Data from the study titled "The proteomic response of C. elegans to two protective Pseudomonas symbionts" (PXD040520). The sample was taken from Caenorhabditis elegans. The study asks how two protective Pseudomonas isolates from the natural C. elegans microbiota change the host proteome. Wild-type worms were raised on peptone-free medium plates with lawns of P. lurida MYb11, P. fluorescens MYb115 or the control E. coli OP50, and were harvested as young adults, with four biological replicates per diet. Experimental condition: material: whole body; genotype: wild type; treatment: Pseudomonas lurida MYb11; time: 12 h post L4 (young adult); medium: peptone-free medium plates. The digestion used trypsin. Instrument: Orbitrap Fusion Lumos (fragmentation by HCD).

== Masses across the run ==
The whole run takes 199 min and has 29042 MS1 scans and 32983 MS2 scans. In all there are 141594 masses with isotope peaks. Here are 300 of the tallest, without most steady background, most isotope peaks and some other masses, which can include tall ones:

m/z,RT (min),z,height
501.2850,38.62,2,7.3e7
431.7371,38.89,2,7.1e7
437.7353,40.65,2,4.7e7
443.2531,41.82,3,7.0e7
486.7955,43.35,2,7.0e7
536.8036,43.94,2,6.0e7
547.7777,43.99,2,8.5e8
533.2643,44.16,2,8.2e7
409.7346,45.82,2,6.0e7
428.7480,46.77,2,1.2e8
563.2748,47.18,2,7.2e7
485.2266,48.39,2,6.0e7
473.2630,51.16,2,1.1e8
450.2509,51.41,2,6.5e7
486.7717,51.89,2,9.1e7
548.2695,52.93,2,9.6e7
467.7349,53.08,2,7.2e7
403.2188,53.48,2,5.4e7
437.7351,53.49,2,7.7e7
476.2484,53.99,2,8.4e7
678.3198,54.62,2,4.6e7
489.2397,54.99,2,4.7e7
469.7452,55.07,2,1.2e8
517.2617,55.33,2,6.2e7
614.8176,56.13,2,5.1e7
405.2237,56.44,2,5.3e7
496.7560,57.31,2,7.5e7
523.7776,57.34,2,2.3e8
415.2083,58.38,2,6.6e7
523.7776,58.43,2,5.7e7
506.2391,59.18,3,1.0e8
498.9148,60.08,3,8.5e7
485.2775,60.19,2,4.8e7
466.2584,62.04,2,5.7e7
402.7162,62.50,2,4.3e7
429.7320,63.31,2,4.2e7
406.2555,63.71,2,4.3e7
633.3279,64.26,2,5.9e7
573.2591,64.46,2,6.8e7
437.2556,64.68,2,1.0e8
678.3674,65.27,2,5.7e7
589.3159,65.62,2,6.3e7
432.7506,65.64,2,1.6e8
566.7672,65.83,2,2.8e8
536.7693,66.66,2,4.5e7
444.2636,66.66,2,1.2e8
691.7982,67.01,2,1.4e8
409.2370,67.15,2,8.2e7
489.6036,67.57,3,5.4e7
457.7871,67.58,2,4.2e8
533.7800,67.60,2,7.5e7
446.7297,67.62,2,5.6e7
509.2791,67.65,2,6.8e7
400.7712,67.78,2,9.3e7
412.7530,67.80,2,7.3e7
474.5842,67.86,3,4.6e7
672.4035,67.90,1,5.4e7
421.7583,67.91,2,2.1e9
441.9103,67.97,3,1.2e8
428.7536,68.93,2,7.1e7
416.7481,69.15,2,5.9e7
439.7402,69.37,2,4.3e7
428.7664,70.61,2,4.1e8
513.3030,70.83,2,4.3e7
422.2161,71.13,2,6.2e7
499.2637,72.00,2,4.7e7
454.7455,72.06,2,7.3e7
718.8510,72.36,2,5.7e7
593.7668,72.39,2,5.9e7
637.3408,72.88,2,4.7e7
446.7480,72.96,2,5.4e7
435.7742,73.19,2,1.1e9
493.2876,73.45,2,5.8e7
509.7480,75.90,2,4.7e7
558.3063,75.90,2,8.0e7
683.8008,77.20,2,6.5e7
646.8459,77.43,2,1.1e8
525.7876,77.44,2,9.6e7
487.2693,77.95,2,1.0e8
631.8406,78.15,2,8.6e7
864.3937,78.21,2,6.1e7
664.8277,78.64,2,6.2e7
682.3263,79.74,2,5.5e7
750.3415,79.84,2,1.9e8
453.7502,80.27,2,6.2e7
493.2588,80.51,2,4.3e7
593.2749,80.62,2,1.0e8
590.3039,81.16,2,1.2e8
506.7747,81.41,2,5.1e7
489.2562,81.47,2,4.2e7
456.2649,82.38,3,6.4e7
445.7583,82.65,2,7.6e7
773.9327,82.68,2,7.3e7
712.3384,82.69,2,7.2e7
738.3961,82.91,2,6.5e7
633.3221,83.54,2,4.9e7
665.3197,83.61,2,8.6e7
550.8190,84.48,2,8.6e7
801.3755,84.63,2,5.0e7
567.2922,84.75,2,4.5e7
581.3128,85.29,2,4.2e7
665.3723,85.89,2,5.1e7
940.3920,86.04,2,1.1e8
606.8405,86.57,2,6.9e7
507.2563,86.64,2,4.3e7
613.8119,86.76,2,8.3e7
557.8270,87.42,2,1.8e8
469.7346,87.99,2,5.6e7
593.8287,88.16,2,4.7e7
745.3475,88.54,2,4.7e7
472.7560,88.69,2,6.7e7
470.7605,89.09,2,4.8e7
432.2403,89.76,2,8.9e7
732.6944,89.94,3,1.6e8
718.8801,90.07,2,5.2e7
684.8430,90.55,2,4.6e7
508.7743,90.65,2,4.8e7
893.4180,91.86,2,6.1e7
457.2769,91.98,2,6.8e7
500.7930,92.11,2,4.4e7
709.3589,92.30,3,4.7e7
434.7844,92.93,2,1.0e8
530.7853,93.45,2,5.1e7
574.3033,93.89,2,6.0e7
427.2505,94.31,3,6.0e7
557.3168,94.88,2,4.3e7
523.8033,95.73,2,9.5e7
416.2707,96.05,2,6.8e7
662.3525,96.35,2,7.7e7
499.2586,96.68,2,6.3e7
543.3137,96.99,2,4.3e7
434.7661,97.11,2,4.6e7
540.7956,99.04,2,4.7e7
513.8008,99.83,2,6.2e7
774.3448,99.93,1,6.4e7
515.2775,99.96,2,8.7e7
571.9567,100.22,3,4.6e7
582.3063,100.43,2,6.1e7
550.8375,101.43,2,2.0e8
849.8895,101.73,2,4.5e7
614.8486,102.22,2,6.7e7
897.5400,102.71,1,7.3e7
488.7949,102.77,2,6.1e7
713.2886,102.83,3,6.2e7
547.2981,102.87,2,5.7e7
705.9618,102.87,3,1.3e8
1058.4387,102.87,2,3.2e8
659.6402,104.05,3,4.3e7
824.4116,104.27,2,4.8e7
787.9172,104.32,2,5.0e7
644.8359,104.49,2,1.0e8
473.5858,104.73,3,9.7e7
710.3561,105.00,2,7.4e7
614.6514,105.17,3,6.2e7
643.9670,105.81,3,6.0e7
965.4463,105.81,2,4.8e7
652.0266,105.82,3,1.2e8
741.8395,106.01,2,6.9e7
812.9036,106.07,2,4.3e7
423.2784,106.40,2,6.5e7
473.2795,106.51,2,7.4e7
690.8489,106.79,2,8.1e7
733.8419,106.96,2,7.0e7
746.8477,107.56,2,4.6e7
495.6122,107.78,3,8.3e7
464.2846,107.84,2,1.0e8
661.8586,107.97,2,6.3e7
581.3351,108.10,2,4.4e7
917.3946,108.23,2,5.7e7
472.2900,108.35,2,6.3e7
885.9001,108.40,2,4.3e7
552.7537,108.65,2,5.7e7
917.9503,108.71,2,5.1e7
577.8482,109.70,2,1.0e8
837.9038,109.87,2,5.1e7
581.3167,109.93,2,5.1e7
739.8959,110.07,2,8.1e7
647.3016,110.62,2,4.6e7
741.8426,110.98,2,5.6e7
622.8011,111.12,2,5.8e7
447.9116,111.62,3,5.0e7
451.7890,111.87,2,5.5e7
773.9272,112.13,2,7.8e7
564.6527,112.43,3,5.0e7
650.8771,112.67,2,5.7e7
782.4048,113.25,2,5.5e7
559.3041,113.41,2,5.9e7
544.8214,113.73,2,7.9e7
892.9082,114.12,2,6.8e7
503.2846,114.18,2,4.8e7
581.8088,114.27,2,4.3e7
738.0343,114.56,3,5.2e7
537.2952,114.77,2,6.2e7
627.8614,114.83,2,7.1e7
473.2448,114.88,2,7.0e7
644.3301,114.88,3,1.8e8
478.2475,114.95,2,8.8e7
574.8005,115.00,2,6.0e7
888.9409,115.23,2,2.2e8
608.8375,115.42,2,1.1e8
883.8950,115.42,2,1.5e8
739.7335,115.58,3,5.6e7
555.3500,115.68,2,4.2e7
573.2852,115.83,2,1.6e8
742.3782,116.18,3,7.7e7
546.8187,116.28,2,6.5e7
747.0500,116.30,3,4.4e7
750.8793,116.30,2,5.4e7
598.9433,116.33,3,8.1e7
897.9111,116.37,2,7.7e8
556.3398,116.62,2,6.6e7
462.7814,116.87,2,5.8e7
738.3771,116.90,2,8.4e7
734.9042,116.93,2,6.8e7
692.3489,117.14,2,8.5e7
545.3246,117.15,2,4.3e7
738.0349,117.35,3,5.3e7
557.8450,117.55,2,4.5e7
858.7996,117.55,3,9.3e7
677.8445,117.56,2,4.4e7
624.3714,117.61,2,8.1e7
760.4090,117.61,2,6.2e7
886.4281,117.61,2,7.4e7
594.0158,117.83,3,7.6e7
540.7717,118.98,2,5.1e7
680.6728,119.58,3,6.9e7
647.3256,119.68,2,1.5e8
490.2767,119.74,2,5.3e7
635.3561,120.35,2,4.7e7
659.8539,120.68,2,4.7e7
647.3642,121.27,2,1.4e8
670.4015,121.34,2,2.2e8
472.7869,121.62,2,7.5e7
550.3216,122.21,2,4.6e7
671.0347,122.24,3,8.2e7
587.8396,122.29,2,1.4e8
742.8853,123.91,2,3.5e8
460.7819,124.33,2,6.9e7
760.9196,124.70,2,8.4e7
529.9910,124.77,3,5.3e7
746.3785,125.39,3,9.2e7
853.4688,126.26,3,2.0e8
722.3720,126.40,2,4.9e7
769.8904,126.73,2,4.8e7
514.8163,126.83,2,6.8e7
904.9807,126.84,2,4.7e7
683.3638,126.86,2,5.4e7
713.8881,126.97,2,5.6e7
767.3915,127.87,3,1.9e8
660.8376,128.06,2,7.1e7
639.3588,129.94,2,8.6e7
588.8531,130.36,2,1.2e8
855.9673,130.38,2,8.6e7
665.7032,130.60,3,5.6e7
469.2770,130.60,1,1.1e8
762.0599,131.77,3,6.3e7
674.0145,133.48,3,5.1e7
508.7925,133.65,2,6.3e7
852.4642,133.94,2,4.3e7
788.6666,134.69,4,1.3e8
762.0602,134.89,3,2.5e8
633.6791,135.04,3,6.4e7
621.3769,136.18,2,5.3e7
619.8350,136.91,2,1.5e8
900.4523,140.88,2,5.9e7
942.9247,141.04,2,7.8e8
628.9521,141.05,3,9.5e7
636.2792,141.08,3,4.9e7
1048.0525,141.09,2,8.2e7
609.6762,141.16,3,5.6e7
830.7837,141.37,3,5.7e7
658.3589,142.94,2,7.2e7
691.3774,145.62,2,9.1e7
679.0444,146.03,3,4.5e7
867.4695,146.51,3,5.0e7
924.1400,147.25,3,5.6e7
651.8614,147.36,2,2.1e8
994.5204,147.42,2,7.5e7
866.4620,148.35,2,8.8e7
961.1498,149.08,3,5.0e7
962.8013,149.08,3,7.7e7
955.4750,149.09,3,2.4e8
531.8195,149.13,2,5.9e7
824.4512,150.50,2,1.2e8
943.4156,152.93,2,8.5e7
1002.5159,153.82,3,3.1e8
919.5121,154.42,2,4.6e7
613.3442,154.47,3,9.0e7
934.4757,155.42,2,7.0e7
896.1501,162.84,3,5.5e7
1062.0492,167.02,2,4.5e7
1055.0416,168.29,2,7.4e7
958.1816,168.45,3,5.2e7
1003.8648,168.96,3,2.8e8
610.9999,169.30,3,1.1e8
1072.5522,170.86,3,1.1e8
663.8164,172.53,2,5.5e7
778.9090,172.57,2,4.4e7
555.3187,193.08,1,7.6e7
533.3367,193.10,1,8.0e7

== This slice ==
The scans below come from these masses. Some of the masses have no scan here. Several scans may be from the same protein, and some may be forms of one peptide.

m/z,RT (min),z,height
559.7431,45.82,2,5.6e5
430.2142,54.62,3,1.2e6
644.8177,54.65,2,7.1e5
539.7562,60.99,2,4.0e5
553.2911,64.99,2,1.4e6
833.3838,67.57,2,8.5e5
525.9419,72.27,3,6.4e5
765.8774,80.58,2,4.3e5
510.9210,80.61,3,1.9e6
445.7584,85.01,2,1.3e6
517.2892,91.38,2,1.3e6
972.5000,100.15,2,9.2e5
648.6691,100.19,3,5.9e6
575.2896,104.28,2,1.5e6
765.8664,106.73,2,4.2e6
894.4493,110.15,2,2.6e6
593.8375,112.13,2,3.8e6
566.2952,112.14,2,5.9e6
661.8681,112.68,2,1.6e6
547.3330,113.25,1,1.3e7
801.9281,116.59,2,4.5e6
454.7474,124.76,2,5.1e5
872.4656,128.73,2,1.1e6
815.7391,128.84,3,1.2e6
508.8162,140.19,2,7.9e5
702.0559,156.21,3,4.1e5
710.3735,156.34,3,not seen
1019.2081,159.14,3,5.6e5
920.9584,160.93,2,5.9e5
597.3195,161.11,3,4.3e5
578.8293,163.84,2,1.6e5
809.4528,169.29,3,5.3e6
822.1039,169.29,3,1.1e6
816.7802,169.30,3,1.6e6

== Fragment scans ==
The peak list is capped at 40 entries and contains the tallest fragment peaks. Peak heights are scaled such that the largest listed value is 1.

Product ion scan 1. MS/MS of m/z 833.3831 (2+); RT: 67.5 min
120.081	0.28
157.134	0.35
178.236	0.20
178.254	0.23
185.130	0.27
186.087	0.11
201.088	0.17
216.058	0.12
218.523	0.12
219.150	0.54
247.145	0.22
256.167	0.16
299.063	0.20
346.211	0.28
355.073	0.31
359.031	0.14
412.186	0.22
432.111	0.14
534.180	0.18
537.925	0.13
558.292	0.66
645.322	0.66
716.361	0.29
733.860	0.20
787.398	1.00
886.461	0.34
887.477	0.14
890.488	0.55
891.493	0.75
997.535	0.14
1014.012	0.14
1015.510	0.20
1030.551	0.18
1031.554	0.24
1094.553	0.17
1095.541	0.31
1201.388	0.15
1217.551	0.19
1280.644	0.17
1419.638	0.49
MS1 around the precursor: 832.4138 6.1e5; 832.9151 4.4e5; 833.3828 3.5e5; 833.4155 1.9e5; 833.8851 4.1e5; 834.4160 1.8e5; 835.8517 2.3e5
Matched peaks: y3 346.21, y5 558.29, y6 645.32, y7 716.36, y8 787.40, y9 886.46, y10 1015.51, y14 1419.64, b2 247.15, a2 219.15, PDAQ internal 412.19, Imm-F 120.08
Peptide call: VFSDSDEVAASPDAQK, probability 99%

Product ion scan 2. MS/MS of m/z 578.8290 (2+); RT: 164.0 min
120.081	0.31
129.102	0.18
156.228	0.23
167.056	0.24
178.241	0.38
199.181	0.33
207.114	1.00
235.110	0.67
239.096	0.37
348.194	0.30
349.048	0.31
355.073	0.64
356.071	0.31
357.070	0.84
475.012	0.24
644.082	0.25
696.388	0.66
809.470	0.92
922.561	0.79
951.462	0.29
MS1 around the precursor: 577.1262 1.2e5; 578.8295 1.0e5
Matched peaks: y5 696.39, y6 809.47, y7 922.56, b2 235.11, b3 348.19, a2 207.11, Imm-F 120.08
Peptide call: SFLLNFFLR, probability 90%

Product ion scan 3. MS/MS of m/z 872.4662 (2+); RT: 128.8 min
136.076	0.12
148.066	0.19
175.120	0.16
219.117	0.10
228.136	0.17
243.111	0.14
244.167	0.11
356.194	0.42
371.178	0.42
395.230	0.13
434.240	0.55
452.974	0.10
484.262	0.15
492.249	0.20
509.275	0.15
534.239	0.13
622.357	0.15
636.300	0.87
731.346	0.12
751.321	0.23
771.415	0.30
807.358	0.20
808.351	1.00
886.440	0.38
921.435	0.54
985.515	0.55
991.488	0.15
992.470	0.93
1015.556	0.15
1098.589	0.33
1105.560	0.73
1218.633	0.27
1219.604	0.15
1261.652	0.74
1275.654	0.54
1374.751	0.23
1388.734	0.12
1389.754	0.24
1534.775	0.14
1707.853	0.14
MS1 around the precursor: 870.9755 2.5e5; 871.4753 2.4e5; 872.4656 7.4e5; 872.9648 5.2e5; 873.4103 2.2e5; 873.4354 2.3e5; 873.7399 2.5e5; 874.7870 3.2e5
Matched peaks: y1 175.12, y4 434.24, y6 636.30, y7 751.32, y8 808.35, y9 921.44, y10 992.47, y11 1105.56, y12 1218.63, y13 1275.65, y14 1388.73, b2 228.14, b3 356.19, b5-17 509.28, b6-17 622.36, NQ internal 243.11
Peptide call: LNQLGLLAIGN[Deamidated]SDTSAR, probability 99%

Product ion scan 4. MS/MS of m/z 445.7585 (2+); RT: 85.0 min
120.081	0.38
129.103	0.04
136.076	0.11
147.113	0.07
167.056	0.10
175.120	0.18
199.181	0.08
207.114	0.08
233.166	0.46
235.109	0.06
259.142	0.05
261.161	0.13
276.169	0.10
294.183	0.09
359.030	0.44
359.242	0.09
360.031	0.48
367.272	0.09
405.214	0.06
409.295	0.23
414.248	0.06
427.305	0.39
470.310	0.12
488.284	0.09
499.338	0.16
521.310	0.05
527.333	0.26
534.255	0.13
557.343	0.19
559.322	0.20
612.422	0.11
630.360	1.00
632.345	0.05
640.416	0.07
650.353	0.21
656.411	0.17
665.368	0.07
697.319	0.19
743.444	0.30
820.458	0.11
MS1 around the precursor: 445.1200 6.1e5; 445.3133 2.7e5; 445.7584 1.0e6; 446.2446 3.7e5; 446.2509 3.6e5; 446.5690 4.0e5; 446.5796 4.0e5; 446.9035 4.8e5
Matched peaks: y1 175.12, y3 359.24, y4 488.28, y5 559.32, y6 630.36, y7 743.44, b2 261.16, a2 233.17, Imm-F 120.08
Peptide call: FLAAEAIR, probability 99%
Probable co-eluting peptide: RISGLIYEETR (3+), giving y2 276.17, y3 405.21, b4 414.25, b5 527.33, y4 534.26, b6 640.42, y5 697.32

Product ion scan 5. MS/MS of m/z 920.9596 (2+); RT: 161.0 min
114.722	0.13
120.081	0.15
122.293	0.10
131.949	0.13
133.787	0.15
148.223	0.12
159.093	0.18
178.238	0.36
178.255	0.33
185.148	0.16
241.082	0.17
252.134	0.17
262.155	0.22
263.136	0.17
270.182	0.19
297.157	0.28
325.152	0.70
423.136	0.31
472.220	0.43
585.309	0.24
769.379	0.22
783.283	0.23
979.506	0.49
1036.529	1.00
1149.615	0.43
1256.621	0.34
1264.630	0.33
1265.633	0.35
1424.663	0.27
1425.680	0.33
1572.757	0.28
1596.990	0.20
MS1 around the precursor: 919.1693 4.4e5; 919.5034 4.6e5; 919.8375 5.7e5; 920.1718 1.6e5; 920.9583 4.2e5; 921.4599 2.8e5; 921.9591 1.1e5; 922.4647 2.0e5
Matched peaks: y2 262.16, y6 769.38, y8 979.51, y9 1036.53, y10 1149.62, y11 1264.63, y12 1424.66, b3 270.18, FC[Carbamidomethyl]D internal 423.14, Imm-F 120.08, y11 M+1 1265.63
Peptide call: VGIFC[Carbamidomethyl]DIGPLSC[Carbamidomethyl]FISR, probability 99%

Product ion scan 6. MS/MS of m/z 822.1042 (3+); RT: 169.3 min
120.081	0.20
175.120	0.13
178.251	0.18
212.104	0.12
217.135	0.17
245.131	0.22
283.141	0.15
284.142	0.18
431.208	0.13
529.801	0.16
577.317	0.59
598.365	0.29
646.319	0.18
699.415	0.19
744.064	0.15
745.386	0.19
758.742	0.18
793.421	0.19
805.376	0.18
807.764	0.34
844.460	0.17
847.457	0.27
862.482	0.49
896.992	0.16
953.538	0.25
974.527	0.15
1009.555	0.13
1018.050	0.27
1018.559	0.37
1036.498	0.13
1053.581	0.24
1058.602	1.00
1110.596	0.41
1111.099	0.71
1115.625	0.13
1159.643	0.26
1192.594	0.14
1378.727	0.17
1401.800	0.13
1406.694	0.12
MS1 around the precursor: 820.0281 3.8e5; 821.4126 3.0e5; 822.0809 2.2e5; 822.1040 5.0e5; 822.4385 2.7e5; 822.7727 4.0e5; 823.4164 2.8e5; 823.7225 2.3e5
Matched peaks: nothing assigned
Peptide call: unknown

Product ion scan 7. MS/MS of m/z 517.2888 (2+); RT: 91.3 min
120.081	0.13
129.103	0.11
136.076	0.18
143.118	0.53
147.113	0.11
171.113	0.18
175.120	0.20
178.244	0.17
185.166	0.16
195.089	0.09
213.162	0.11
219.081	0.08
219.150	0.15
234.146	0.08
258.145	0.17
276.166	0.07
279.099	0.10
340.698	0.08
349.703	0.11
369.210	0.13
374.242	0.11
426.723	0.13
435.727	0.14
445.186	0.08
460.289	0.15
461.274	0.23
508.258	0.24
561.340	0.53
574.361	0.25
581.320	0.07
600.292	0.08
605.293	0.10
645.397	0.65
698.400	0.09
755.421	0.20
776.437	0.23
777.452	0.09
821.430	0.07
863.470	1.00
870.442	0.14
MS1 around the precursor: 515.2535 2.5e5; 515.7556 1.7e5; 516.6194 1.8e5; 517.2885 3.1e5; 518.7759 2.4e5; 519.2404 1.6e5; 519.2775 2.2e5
Matched peaks: y1 147.11, y4 374.24, y5 461.27, y6 574.36, y7 645.40, y8 776.44, y9 863.47, b2 171.11, b3 258.15, y1-18 129.10, a2 143.12, SM internal 219.08
Peptide call: GISMALSAGVK, probability 99%

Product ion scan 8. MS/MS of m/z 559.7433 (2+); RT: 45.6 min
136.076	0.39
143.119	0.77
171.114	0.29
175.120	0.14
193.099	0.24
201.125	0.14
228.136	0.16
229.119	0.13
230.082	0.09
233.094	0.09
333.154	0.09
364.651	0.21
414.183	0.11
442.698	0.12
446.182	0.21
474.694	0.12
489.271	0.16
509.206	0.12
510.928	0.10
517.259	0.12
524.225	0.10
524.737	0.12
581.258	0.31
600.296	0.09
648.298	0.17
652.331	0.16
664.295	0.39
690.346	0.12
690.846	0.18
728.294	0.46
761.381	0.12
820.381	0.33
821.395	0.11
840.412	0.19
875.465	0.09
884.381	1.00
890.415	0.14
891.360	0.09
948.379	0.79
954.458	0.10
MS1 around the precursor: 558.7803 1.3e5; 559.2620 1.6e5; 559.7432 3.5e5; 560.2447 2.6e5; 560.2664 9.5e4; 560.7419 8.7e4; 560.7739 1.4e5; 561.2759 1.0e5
Matched peaks: y1 175.12, y4 581.26, y5 728.29, y5^2+ 364.65, y6 891.36, y6^2+ 446.18, y7 948.38, y7^2+ 474.69, y8^2+ 524.23, b2 171.11, b3 228.14, y4-64 517.26, y5-64 664.30, y6-64^2+ 414.18, y7-64 884.38, y7-64^2+ 442.70, a2 143.12, Imm-Y 136.08
Peptide call: AVGYM[Oxidation]C[Carbamidomethyl]M[Oxidation]VR, probability 99%

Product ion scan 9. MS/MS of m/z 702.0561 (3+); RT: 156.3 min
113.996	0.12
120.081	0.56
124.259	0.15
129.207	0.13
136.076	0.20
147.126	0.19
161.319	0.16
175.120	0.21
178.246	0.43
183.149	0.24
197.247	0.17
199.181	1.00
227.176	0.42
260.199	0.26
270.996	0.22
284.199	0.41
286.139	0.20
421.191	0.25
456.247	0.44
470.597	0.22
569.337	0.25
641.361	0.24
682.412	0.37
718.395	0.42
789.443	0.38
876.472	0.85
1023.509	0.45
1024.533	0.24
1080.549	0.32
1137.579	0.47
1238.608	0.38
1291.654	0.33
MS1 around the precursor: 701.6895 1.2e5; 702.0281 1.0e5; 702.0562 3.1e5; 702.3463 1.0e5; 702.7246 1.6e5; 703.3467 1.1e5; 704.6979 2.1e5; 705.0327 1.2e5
Matched peaks: y2 260.20, y6 718.40, y7 789.44, y8 876.47, y10 1080.55, y11 1137.58, y12 1238.61, b2 227.18, b3 284.20, b6 569.34, b7 682.41, y13-18 1291.65, a2 199.18, IGD internal 286.14, Imm-F 120.08
Peptide call: IIGDAVILATGGFSADETLLK, probability 99%

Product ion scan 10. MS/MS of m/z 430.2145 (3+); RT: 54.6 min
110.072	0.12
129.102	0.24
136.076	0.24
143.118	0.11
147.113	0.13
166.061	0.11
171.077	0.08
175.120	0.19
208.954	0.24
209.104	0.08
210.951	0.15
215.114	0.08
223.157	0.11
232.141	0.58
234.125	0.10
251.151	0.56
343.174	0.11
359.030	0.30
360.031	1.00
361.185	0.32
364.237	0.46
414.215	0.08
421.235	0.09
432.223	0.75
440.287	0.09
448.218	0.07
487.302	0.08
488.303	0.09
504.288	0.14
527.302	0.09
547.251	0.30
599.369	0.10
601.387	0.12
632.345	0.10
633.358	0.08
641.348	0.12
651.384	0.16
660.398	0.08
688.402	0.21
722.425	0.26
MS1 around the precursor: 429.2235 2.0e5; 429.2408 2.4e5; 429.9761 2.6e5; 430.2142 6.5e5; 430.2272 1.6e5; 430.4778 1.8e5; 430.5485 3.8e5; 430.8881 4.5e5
Matched peaks: y1 175.12, y2 232.14, y3 361.19, y4 432.22, y5 547.25, b2 251.15, b3 364.24, b4 527.30, b5 641.35, y2-17 215.11, y3-18 343.17, y4-18 414.22, a2 223.16, Imm-H 110.07, Imm-Y 136.08
Peptide call: IHIYNTDAEGR, probability 99%

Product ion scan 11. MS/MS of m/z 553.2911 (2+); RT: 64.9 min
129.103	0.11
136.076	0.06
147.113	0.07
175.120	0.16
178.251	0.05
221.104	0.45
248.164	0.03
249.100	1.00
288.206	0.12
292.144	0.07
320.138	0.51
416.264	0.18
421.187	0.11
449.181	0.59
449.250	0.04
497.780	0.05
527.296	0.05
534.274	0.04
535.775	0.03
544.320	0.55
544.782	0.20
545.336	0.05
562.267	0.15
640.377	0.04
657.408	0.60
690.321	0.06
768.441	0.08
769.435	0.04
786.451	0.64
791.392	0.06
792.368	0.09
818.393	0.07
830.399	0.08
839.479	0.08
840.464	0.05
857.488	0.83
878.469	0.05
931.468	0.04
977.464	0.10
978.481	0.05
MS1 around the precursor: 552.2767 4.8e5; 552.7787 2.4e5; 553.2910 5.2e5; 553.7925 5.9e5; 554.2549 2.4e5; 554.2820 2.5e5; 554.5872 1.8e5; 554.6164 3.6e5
Matched peaks: y1 175.12, y2 288.21, y3 416.26, y4 544.32, y5 657.41, y6 786.45, y7 857.49, y8^2+ 497.78, b2 249.10, b3 320.14, b4 449.18, b5 562.27, b6 690.32, b8 931.47, y4-17 527.30, y5-17 640.38, y6-18 768.44, y7-18 839.48, y7-17 840.46, a2 221.10, a3 292.14, a4 421.19, a5 534.27, prec-17^2+ 544.78
Peptide call: [Gln->pyro-Glu]-QHAELQQLR, probability 99%

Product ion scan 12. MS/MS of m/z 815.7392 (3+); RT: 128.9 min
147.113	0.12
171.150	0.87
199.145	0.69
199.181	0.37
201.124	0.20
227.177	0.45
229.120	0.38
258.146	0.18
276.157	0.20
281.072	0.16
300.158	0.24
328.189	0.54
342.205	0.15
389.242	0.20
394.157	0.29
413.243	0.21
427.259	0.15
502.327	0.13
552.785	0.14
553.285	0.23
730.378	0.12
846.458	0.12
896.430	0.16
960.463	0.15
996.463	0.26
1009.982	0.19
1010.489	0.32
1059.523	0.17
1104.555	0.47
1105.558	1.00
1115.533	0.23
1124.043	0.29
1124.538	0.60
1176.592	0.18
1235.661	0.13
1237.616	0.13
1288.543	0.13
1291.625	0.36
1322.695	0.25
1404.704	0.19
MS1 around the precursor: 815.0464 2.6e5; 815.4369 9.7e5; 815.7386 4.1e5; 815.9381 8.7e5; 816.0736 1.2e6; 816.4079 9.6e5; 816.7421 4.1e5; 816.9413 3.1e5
Matched peaks: y1 147.11, y2 276.16, y3 389.24, y4 502.33, y7 846.46, y10 1235.66, y11 1322.70, y12^2+ 730.38, y16^2+ 960.46, y17^2+ 1009.98, y18^2+ 1059.52, y19^2+ 1124.04, b2 199.15, b3 328.19, b4 427.26, y2-18 258.15, y19-17^2+ 1115.53, a2 171.15, LL-28 internal 199.18, VE-28 internal 201.12, LL internal 227.18, VE internal 229.12, y17^2+ M+1 1010.49, y19^2+ M+1 1124.54
Peptide call: VVEVVEDTDHSFELNTELLEK, probability 99%

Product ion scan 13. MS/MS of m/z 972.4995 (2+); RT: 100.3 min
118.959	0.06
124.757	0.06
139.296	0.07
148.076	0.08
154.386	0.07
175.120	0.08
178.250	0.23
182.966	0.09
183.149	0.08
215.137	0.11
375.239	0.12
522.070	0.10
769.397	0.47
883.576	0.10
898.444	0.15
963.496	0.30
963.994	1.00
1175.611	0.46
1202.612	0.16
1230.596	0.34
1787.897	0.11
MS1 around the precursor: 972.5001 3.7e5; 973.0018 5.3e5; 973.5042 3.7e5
Matched peaks: y1 175.12, y3 375.24, y10 1175.61, y16 1787.90, b7 769.40, b8 898.44, b11 1230.60, prec-18^2+ 963.50, prec-17^2+ 963.99
Peptide call: RVQNVGDEFGQPIEISR, probability 90%

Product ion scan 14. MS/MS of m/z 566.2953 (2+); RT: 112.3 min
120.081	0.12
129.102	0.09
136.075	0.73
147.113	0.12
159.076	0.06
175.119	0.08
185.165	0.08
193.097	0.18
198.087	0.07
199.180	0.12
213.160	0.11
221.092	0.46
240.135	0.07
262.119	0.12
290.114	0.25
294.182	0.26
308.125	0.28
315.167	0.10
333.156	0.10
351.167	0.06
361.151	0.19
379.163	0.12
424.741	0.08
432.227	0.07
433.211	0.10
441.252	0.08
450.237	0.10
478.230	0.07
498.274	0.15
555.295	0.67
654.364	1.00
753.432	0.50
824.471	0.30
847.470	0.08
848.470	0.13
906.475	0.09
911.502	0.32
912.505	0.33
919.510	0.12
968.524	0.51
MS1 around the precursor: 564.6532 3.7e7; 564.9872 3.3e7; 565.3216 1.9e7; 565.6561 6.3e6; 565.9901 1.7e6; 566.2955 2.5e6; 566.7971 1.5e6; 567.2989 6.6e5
Matched peaks: y1 147.11, y2 294.18, y3 441.25, y4 498.27, y5 555.30, y6 654.36, y7 753.43, y8 824.47, y9 911.50, y10 968.52, b2 221.09, b3 308.13, b4 379.16, b5 478.23, y1-18 129.10, b3-18 290.11, b4-18 361.15, a2 193.10, a4 351.17, a5 450.24, SA internal 159.08, GGF internal 262.12, GSAV internal 315.17, Imm-F 120.08, Imm-Y 136.08, y9 M+1 912.51
Peptide call: YGSAVVGGFFK, probability 99%

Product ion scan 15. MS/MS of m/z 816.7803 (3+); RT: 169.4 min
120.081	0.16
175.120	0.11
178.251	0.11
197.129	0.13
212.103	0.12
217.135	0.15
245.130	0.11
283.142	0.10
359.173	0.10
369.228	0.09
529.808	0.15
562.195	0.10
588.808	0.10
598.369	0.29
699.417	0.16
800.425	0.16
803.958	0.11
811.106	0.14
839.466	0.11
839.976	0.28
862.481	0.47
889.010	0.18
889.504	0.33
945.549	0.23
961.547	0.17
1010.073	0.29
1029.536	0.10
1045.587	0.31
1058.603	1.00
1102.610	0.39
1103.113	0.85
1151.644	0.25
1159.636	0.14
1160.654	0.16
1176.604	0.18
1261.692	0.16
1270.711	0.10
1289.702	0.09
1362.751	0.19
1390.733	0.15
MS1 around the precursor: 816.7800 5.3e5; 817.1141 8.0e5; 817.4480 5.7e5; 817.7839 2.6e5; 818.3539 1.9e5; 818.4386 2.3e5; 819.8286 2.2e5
Matched peaks: nothing assigned
Peptide call: not identified

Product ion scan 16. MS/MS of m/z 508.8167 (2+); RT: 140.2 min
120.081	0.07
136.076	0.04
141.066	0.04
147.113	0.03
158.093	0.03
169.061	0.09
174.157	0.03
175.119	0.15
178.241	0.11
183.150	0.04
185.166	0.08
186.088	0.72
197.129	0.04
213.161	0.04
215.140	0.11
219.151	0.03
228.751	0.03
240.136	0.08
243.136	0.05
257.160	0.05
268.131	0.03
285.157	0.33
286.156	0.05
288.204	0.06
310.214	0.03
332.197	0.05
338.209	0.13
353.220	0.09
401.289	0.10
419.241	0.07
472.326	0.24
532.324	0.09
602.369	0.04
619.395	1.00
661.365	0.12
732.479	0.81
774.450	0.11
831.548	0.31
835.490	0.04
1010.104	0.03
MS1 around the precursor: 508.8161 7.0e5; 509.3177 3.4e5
Matched peaks: y1 175.12, y2 288.20, y3 401.29, y4 472.33, y5 619.40, y6 732.48, y7 831.55, b2 186.09, b3 285.16, y5-17 602.37, b2-17 169.06, b3-17 268.13, a2 158.09, a3 257.16, VL-28 internal 185.17, VL internal 213.16, LFA internal 332.20, Imm-F 120.08
Peptide call: ANVLFAILR, probability 99%
Probable co-eluting peptide: ELLELPFR (2+), giving b2 243.14, y3 419.24, y4 532.32, y5 661.37, y6 774.45

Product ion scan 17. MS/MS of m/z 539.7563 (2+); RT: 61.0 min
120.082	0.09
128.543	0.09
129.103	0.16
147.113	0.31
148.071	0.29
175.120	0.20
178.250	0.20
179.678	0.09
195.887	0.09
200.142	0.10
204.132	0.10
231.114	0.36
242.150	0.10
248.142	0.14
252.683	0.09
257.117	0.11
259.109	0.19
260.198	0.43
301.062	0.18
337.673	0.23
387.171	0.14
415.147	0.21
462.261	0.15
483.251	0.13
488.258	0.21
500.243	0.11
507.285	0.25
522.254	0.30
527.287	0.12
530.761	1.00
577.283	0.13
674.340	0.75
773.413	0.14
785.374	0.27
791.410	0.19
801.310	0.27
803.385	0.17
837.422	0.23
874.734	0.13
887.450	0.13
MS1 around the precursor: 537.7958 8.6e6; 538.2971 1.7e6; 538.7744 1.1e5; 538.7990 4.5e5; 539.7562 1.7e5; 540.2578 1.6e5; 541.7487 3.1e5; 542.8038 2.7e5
Matched peaks: y1 147.11, y2 260.20, y4 462.26, y5 577.28, y6 674.34, y6^2+ 337.67, y7 803.39, y1-18 129.10, y7-18 785.37, b2-17 259.11, b3-18 387.17, b7-18 801.31, a2 248.14, PDSD internal 415.15, Imm-F 120.08
Peptide call: QFEPDSDIK, probability 99%

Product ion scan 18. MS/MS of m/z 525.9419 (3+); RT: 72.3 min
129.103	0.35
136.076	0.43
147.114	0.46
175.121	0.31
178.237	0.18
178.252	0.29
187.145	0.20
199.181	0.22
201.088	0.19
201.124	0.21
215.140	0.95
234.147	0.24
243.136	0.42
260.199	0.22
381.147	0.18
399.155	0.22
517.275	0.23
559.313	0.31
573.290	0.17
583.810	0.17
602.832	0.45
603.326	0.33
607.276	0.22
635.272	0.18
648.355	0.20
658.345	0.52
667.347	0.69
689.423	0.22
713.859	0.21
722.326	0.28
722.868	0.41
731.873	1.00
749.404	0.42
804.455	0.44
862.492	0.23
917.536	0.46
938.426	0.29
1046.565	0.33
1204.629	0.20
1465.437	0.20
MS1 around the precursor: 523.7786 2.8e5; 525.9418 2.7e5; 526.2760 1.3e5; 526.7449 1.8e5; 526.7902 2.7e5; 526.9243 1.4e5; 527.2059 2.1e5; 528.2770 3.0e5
Matched peaks: y1 147.11, y2 260.20, y6 689.42, y7 804.46, y8 917.54, y10^2+ 559.31, y11^2+ 602.83, y12^2+ 667.35, y13^2+ 731.87, b2 243.14, y1-18 129.10, y12-18^2+ 658.35, y13-18^2+ 722.87, a2 215.14, AE internal 201.09
Peptide call: IEESAEIDKDSVIK, probability 99%

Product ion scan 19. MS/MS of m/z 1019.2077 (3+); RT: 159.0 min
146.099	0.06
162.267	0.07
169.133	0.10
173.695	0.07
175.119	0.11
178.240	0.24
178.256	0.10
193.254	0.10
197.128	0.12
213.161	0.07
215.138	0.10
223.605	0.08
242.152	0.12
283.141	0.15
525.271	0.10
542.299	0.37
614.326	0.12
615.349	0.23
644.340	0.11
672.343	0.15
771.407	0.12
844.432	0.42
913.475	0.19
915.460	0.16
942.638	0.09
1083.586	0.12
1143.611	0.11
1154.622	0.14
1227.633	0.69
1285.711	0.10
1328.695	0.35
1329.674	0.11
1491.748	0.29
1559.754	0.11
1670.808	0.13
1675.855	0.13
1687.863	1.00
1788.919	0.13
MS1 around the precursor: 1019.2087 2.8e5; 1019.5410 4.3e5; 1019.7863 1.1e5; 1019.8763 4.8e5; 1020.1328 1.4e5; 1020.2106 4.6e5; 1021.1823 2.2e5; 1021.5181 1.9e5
Matched peaks: y10 1227.63, y10^2+ 614.33, y11 1328.70, y12 1491.75, y14 1687.86, y14^2+ 844.43, y15 1788.92, b6 672.34, b7 771.41, b9 913.48, b11 1083.59, b12 1154.62, a6 644.34, PV-28 internal 169.13, PV internal 197.13, LV internal 213.16, LT internal 215.14, VAA internal 242.15, PNA internal 283.14, PNAEL internal 525.27
Peptide call: FPNAELVAALGALTPVYTPLNVREEENK, probability 90%

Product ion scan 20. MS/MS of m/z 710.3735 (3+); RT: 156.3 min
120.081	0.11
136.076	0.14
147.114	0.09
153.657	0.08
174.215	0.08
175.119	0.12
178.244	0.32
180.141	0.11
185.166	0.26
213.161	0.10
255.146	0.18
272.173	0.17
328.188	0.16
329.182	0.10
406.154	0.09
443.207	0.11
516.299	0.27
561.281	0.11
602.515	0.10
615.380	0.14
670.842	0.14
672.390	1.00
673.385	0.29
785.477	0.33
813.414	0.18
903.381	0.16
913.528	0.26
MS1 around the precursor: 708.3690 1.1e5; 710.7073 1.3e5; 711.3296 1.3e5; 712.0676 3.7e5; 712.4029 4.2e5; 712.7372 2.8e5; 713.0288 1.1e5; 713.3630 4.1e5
Matched peaks: y1 175.12, y2 272.17, y4 516.30, y6 672.39, y7 785.48, y8 913.53, b2 213.16, b3 328.19, y2-17 255.15, a2 185.17, Imm-F 120.08
Peptide call: LVDIENEFQQQLGVMIPR, probability 99%

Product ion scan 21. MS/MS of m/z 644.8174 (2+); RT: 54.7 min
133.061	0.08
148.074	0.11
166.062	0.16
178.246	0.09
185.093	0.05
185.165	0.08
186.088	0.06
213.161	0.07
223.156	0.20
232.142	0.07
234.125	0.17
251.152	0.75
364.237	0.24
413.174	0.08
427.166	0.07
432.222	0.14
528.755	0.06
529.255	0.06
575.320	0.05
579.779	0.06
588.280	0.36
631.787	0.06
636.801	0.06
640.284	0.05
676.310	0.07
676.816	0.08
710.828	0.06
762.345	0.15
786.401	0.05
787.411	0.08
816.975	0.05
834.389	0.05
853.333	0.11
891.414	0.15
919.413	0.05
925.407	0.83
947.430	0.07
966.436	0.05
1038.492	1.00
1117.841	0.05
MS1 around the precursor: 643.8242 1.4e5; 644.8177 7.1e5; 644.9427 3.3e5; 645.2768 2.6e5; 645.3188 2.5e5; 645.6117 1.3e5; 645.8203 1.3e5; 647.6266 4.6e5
The same neutral mass as scan 10, at another charge and at about the same time. The peaks in common include that scan's b2, b3, y2 and y4.
Matched peaks: y2 232.14, y4 432.22, y7 762.35, y8 925.41, y9 1038.49, y10^2+ 588.28, b2 251.15, b3 364.24, b9^2+ 529.26, a2 223.16
Peptide call: IHIYNTDAEGR, probability 99%

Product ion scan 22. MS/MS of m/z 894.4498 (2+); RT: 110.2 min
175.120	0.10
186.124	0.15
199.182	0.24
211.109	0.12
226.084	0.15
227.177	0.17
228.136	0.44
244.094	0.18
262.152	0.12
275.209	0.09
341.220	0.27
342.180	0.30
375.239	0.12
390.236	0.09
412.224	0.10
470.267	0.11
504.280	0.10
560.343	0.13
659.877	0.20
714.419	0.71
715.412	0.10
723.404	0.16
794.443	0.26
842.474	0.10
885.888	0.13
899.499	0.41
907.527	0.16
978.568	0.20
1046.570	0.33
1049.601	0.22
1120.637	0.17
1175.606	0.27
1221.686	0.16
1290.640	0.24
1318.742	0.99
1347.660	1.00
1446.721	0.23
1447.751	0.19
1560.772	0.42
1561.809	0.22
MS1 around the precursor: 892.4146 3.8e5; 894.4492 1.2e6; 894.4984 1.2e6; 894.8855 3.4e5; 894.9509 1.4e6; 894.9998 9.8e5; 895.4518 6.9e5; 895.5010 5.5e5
Against scan 13, this peptide measures about 156.10 Da lighter. The peaks in common include that scan's y1, y3 and y10.
Matched peaks: y1 175.12, y2 262.15, y3 375.24, y4 504.28, y6 714.42, y7 842.47, y8 899.50, y9 1046.57, y10 1175.61, y11 1290.64, y12 1347.66, y13 1446.72, y14 1560.77, b2 228.14, b3 342.18, b2-17 211.11
Peptide call: VQNVGDEFGQPIEISR, probability 99%

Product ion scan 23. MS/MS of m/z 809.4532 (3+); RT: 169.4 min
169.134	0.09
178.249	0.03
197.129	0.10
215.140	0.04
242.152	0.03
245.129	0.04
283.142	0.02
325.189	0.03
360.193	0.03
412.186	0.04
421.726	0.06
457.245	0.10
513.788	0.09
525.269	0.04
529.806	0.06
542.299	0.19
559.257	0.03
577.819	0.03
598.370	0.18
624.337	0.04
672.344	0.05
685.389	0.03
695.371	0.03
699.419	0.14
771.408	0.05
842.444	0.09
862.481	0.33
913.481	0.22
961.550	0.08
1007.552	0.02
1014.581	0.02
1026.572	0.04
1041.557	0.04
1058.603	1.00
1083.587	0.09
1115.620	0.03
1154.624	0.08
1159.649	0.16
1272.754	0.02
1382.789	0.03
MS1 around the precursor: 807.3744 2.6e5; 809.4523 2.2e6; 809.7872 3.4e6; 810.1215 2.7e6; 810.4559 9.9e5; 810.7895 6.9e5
Relative to scan 19, this peptide measures about 629.26 Da lighter. Shared peaks include scan 19's b6, b7, b9, b11 and b12. Shifted by that mass, divided by the ion's charge: that scan's y10 to 598.37 (y5 here), y11 to 699.42 (y6 here), y12 to 862.48 (y7 here), y14 to 1058.60 (y9 here), y14^2+ to 529.81 (y9^2+ here).
Matched peaks: y5 598.37, y6 699.42, y7 862.48, y8 961.55, y9 1058.60, y9^2+ 529.81, y10 1159.65, b2 245.13, b5 559.26, b6 672.34, b7 771.41, b8 842.44, b9 913.48, b10 1026.57, b11 1083.59, b12 1154.62, y13-18 1382.79, PV-28 internal 169.13, PV internal 197.13, LT internal 215.14, VAA internal 242.15, PNA internal 283.14, PLN internal 325.19, PVY internal 360.19, PNAE internal 412.19, PNAEL internal 525.27, PNAELV internal 624.34
Peptide call: FPNAELVAALGALTPVYTPLNVR, probability 95%

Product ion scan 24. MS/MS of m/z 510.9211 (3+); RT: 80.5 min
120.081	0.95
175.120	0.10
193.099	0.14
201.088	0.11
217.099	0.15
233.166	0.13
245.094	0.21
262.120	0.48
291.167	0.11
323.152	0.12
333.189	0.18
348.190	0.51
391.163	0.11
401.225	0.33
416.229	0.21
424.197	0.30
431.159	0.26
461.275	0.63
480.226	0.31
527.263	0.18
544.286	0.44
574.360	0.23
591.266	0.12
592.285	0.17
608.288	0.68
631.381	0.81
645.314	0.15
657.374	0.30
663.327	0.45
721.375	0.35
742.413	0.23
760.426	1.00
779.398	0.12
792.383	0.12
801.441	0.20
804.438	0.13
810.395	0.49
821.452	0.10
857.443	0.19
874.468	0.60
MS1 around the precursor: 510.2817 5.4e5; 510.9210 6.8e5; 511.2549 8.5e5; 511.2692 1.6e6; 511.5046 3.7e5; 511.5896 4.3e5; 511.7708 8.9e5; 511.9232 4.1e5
Matched peaks: y1 175.12, y3 333.19, y4 480.23, y5 608.29, y6 721.38, b3 323.15, b4 424.20, b6 592.29, b7 663.33, b8 810.40, y4-64 416.23, y5-64 544.29, y5-17 591.27, y6-64 657.37, y7-64 804.44, b7-18 645.31, b8-18 792.38, Imm-F 120.08
Peptide call: GHQTPAAFLQM[Oxidation]ASR, probability 99%
Probable co-eluting peptide: FNEGLLGSGK (2+), giving b2 262.12, y3 291.17, y4 348.19, b3 391.16, y5 461.28, y6 574.36, y7 631.38, y8 760.43, y9 874.47

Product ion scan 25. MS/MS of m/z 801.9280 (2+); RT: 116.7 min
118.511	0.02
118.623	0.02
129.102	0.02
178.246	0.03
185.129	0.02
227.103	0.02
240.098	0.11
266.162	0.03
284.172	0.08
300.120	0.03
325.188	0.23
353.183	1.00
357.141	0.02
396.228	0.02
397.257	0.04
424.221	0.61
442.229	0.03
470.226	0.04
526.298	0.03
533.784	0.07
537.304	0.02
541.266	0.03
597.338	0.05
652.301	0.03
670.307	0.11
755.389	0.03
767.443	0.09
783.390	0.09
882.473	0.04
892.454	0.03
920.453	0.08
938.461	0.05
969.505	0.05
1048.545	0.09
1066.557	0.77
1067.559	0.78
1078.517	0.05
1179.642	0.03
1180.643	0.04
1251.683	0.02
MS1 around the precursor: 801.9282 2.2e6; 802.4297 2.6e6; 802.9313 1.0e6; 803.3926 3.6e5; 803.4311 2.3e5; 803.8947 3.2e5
Matched peaks: y2 284.17, y3 397.26, y4 526.30, y5 597.34, y7 767.44, y8 882.47, y9 969.51, y10 1066.56, y10^2+ 533.78, y11 1179.64, b2 240.10, b3 353.18, b4 424.22, b5 537.30, y1-18 129.10, y2-18 266.16, y10-18 1048.55, a3 325.19, a4 396.23, IA internal 185.13, PSD internal 300.12, PSDG internal 357.14, PSDGI internal 470.23, PSDGIA internal 541.27, y10 M+1 1067.56
Peptide call: [Gln->pyro-Glu]-QQIAIPSDGIAEIHK, probability 99%

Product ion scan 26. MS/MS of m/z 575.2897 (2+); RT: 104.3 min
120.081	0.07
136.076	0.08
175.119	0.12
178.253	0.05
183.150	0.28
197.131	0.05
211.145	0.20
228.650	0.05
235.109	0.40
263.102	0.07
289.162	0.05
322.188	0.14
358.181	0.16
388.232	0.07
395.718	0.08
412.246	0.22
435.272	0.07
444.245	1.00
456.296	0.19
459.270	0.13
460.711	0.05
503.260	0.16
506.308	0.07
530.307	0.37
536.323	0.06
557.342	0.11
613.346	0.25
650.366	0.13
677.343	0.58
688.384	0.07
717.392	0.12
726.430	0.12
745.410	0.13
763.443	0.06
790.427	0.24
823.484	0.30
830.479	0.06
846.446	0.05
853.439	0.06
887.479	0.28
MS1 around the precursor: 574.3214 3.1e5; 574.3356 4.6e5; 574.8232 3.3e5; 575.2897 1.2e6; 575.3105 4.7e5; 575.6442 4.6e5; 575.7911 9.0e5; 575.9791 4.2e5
Matched peaks: y1 175.12, y2 289.16, y3 388.23, y4 459.27, y5 530.31, y6 677.34, y7 790.43, y7^2+ 395.72, y8 887.48, y8^2+ 444.25, b2 263.10, y6-64 613.35, y7-64 726.43, y8-64 823.48, y8-64^2+ 412.25, a2 235.11, PL-28 internal 183.15, PL internal 211.15, PLM[Oxidation] internal 358.18, Imm-F 120.08
Peptide call: DFPLM[Oxidation]AAVNR, probability 99%

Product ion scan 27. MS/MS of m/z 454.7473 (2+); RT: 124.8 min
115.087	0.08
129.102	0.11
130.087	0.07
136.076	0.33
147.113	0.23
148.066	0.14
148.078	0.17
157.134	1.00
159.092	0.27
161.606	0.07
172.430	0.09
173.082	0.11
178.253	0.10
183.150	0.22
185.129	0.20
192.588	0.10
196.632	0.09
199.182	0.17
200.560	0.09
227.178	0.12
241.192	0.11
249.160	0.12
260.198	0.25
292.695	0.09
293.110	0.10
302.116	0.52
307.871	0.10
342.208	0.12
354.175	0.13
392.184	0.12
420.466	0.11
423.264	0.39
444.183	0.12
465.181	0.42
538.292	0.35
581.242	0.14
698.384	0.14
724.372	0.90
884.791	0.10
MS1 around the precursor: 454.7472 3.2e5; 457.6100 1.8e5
Matched peaks: y1 147.11, y2 260.20, y3 423.26, y4 538.29, y5 724.37, b2 185.13, y1-18 129.10, y1-17 130.09, y5-17^2+ 354.18, a2 157.13, WD internal 302.12, DYI internal 392.18, WDY internal 465.18, Imm-Y 136.08, Imm-W 159.09
Peptide call: ALWDYIK, probability 99%

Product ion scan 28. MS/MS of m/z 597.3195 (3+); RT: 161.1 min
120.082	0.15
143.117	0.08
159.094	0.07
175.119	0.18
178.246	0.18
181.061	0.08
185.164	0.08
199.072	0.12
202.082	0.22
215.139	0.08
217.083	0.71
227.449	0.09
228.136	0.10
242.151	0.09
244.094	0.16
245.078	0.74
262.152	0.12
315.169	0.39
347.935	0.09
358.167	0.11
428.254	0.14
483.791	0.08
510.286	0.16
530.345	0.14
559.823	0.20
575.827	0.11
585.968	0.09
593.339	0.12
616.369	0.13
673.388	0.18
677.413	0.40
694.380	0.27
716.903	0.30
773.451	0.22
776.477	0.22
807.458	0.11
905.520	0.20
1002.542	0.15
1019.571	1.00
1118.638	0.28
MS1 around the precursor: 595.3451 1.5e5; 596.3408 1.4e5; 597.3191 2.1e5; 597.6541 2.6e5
Matched peaks: y1 175.12, y4 530.35, y5 677.41, y6 776.48, y7 905.52, y8 1019.57, y8^2+ 510.29, y9 1118.64, y9^2+ 559.82, y10^2+ 616.37, y11^2+ 673.39, y12^2+ 716.90, y13^2+ 773.45, b2 245.08, b3 358.17, y8-17 1002.54, a2 217.08, SN internal 202.08, NL internal 228.14, NE internal 244.09, LSN internal 315.17, LSNL internal 428.25, Imm-F 120.08
Peptide call: DELSNLVNEVFNLKR, probability 99%

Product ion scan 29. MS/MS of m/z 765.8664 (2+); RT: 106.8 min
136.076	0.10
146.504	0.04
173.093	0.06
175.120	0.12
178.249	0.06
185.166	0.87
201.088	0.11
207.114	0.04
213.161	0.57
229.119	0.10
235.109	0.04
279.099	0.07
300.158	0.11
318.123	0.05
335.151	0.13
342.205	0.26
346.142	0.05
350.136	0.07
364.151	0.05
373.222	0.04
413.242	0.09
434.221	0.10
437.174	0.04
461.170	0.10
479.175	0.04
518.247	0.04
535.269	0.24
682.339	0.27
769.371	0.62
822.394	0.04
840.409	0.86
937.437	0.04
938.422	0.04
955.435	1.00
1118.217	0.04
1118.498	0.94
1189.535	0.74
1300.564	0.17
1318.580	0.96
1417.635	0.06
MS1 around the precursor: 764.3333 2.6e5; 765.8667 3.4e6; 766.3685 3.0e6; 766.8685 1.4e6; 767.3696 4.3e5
Matched peaks: y1 175.12, y2 335.15, y3 434.22, y4 535.27, y5 682.34, y6 769.37, y7 840.41, y8 955.44, y9 1118.50, y10 1189.54, y11 1318.58, b2 213.16, b3 342.21, b4 413.24, y2-17 318.12, y4-17 518.25, y7-18 822.39, y11-18 1300.56, a2 185.17, EA-28 internal 173.09, EA internal 201.09, AY-28 internal 207.11, VE internal 229.12, AY internal 235.11, YD internal 279.10, VEA internal 300.16, EAY-18 internal 346.14, AYD internal 350.14, EAY internal 364.15, Imm-Y 136.08
Peptide call: LVEAYDASFTVC[Carbamidomethyl]R, probability 99%

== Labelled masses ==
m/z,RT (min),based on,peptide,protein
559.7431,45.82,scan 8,AVGYM[Oxidation]C[Carbamidomethyl]M[Oxidation]VR,lap-2
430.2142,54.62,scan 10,IHIYNTDAEGR,lap-2
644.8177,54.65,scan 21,IHIYNTDAEGR,lap-2
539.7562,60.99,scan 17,QFEPDSDIK,eif-2Bgamma
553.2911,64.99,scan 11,[Gln->pyro-Glu]-QHAELQQLR,atln-1
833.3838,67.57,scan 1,VFSDSDEVAASPDAQK,DUF2013 domain-containing protein (Q20287)
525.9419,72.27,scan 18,IEESAEIDKDSVIK,eif-2Bgamma
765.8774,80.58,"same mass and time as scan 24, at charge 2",GHQTPAAFLQM[Oxidation]ASR,lap-2
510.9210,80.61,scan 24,GHQTPAAFLQM[Oxidation]ASR,lap-2
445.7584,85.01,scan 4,FLAAEAIR,fumarate reductase (NADH) (Q09567)
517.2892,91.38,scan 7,GISMALSAGVK,lap-2
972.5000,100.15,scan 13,RVQNVGDEFGQPIEISR,lap-2
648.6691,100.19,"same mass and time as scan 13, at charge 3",RVQNVGDEFGQPIEISR,lap-2
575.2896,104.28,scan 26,DFPLM[Oxidation]AAVNR,lap-2
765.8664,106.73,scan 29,LVEAYDASFTVC[Carbamidomethyl]R,lap-2
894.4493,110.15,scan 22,VQNVGDEFGQPIEISR,lap-2
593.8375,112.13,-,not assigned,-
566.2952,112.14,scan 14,YGSAVVGGFFK,lap-2
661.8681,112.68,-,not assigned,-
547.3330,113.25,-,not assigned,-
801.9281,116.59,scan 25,[Gln->pyro-Glu]-QQIAIPSDGIAEIHK,plp-1
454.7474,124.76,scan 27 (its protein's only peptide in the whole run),ALWDYIK,DM2 domain-containing protein (Q22749) (rests on one peptide)
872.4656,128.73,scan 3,LNQLGLLAIGN[Deamidated]SDTSAR,lap-2
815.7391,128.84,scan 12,VVEVVEDTDHSFELNTELLEK,atln-1
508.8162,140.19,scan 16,ANVLFAILR,DUF2013 domain-containing protein (Q20287)
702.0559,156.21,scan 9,IIGDAVILATGGFSADETLLK,fumarate reductase (NADH) (Q09567)
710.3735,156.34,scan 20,LVDIENEFQQQLGVMIPR,atln-1
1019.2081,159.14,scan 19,FPNAELVAALGALTPVYTPLNVREEENK,lap-2
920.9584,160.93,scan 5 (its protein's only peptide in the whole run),VGIFC[Carbamidomethyl]DIGPLSC[Carbamidomethyl]FISR,rpb-7 (rests on one peptide)
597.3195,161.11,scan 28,DELSNLVNEVFNLKR,DUF2013 domain-containing protein (Q20287)
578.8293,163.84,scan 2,SFLLNFFLR,atln-1
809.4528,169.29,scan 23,FPNAELVAALGALTPVYTPLNVR,lap-2
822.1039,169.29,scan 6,not assigned,-
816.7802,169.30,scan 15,not assigned,-

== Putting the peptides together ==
- Scans 1, 16 and 28: 3 peptides of DUF2013 domain-containing protein (CELE_F41G3.6, Q20287). These scans cover residues 152-176 and 282-296 of its 296 residues.
- Scans 2, 11, 12 and 20: 4 peptides of GB1/RHD3-type G domain-containing protein (atln-1, Q9BMU4). These scans cover residues 35-55, 81-89, 257-265 and 297-314 of its 573 residues.
- Scans 3, 7, 8, 10, 13, 14, 19, 21, 22, 23, 24, 26 and 29: 12 peptides of Putative aminopeptidase W07G4.4 (lap-2, Q27245). These scans cover residues 104-114, 126-153, 156-172, 176-188, 230-239, 296-306, 318-326, 348-358, 414-430 and 462-475 of its 522 residues.
- Scans 4 and 9: 2 peptides of fumarate reductase (NADH) (CELE_F48E8.3, Q09567). These scans cover residues 197-217 and 274-281 of its 493 residues.
- Scans 17 and 18: 2 peptides of Translation initiation factor eIF2B subunit gamma (eif-2Bgamma, P80361). These scans cover residues 239-247 and 308-321 of its 404 residues.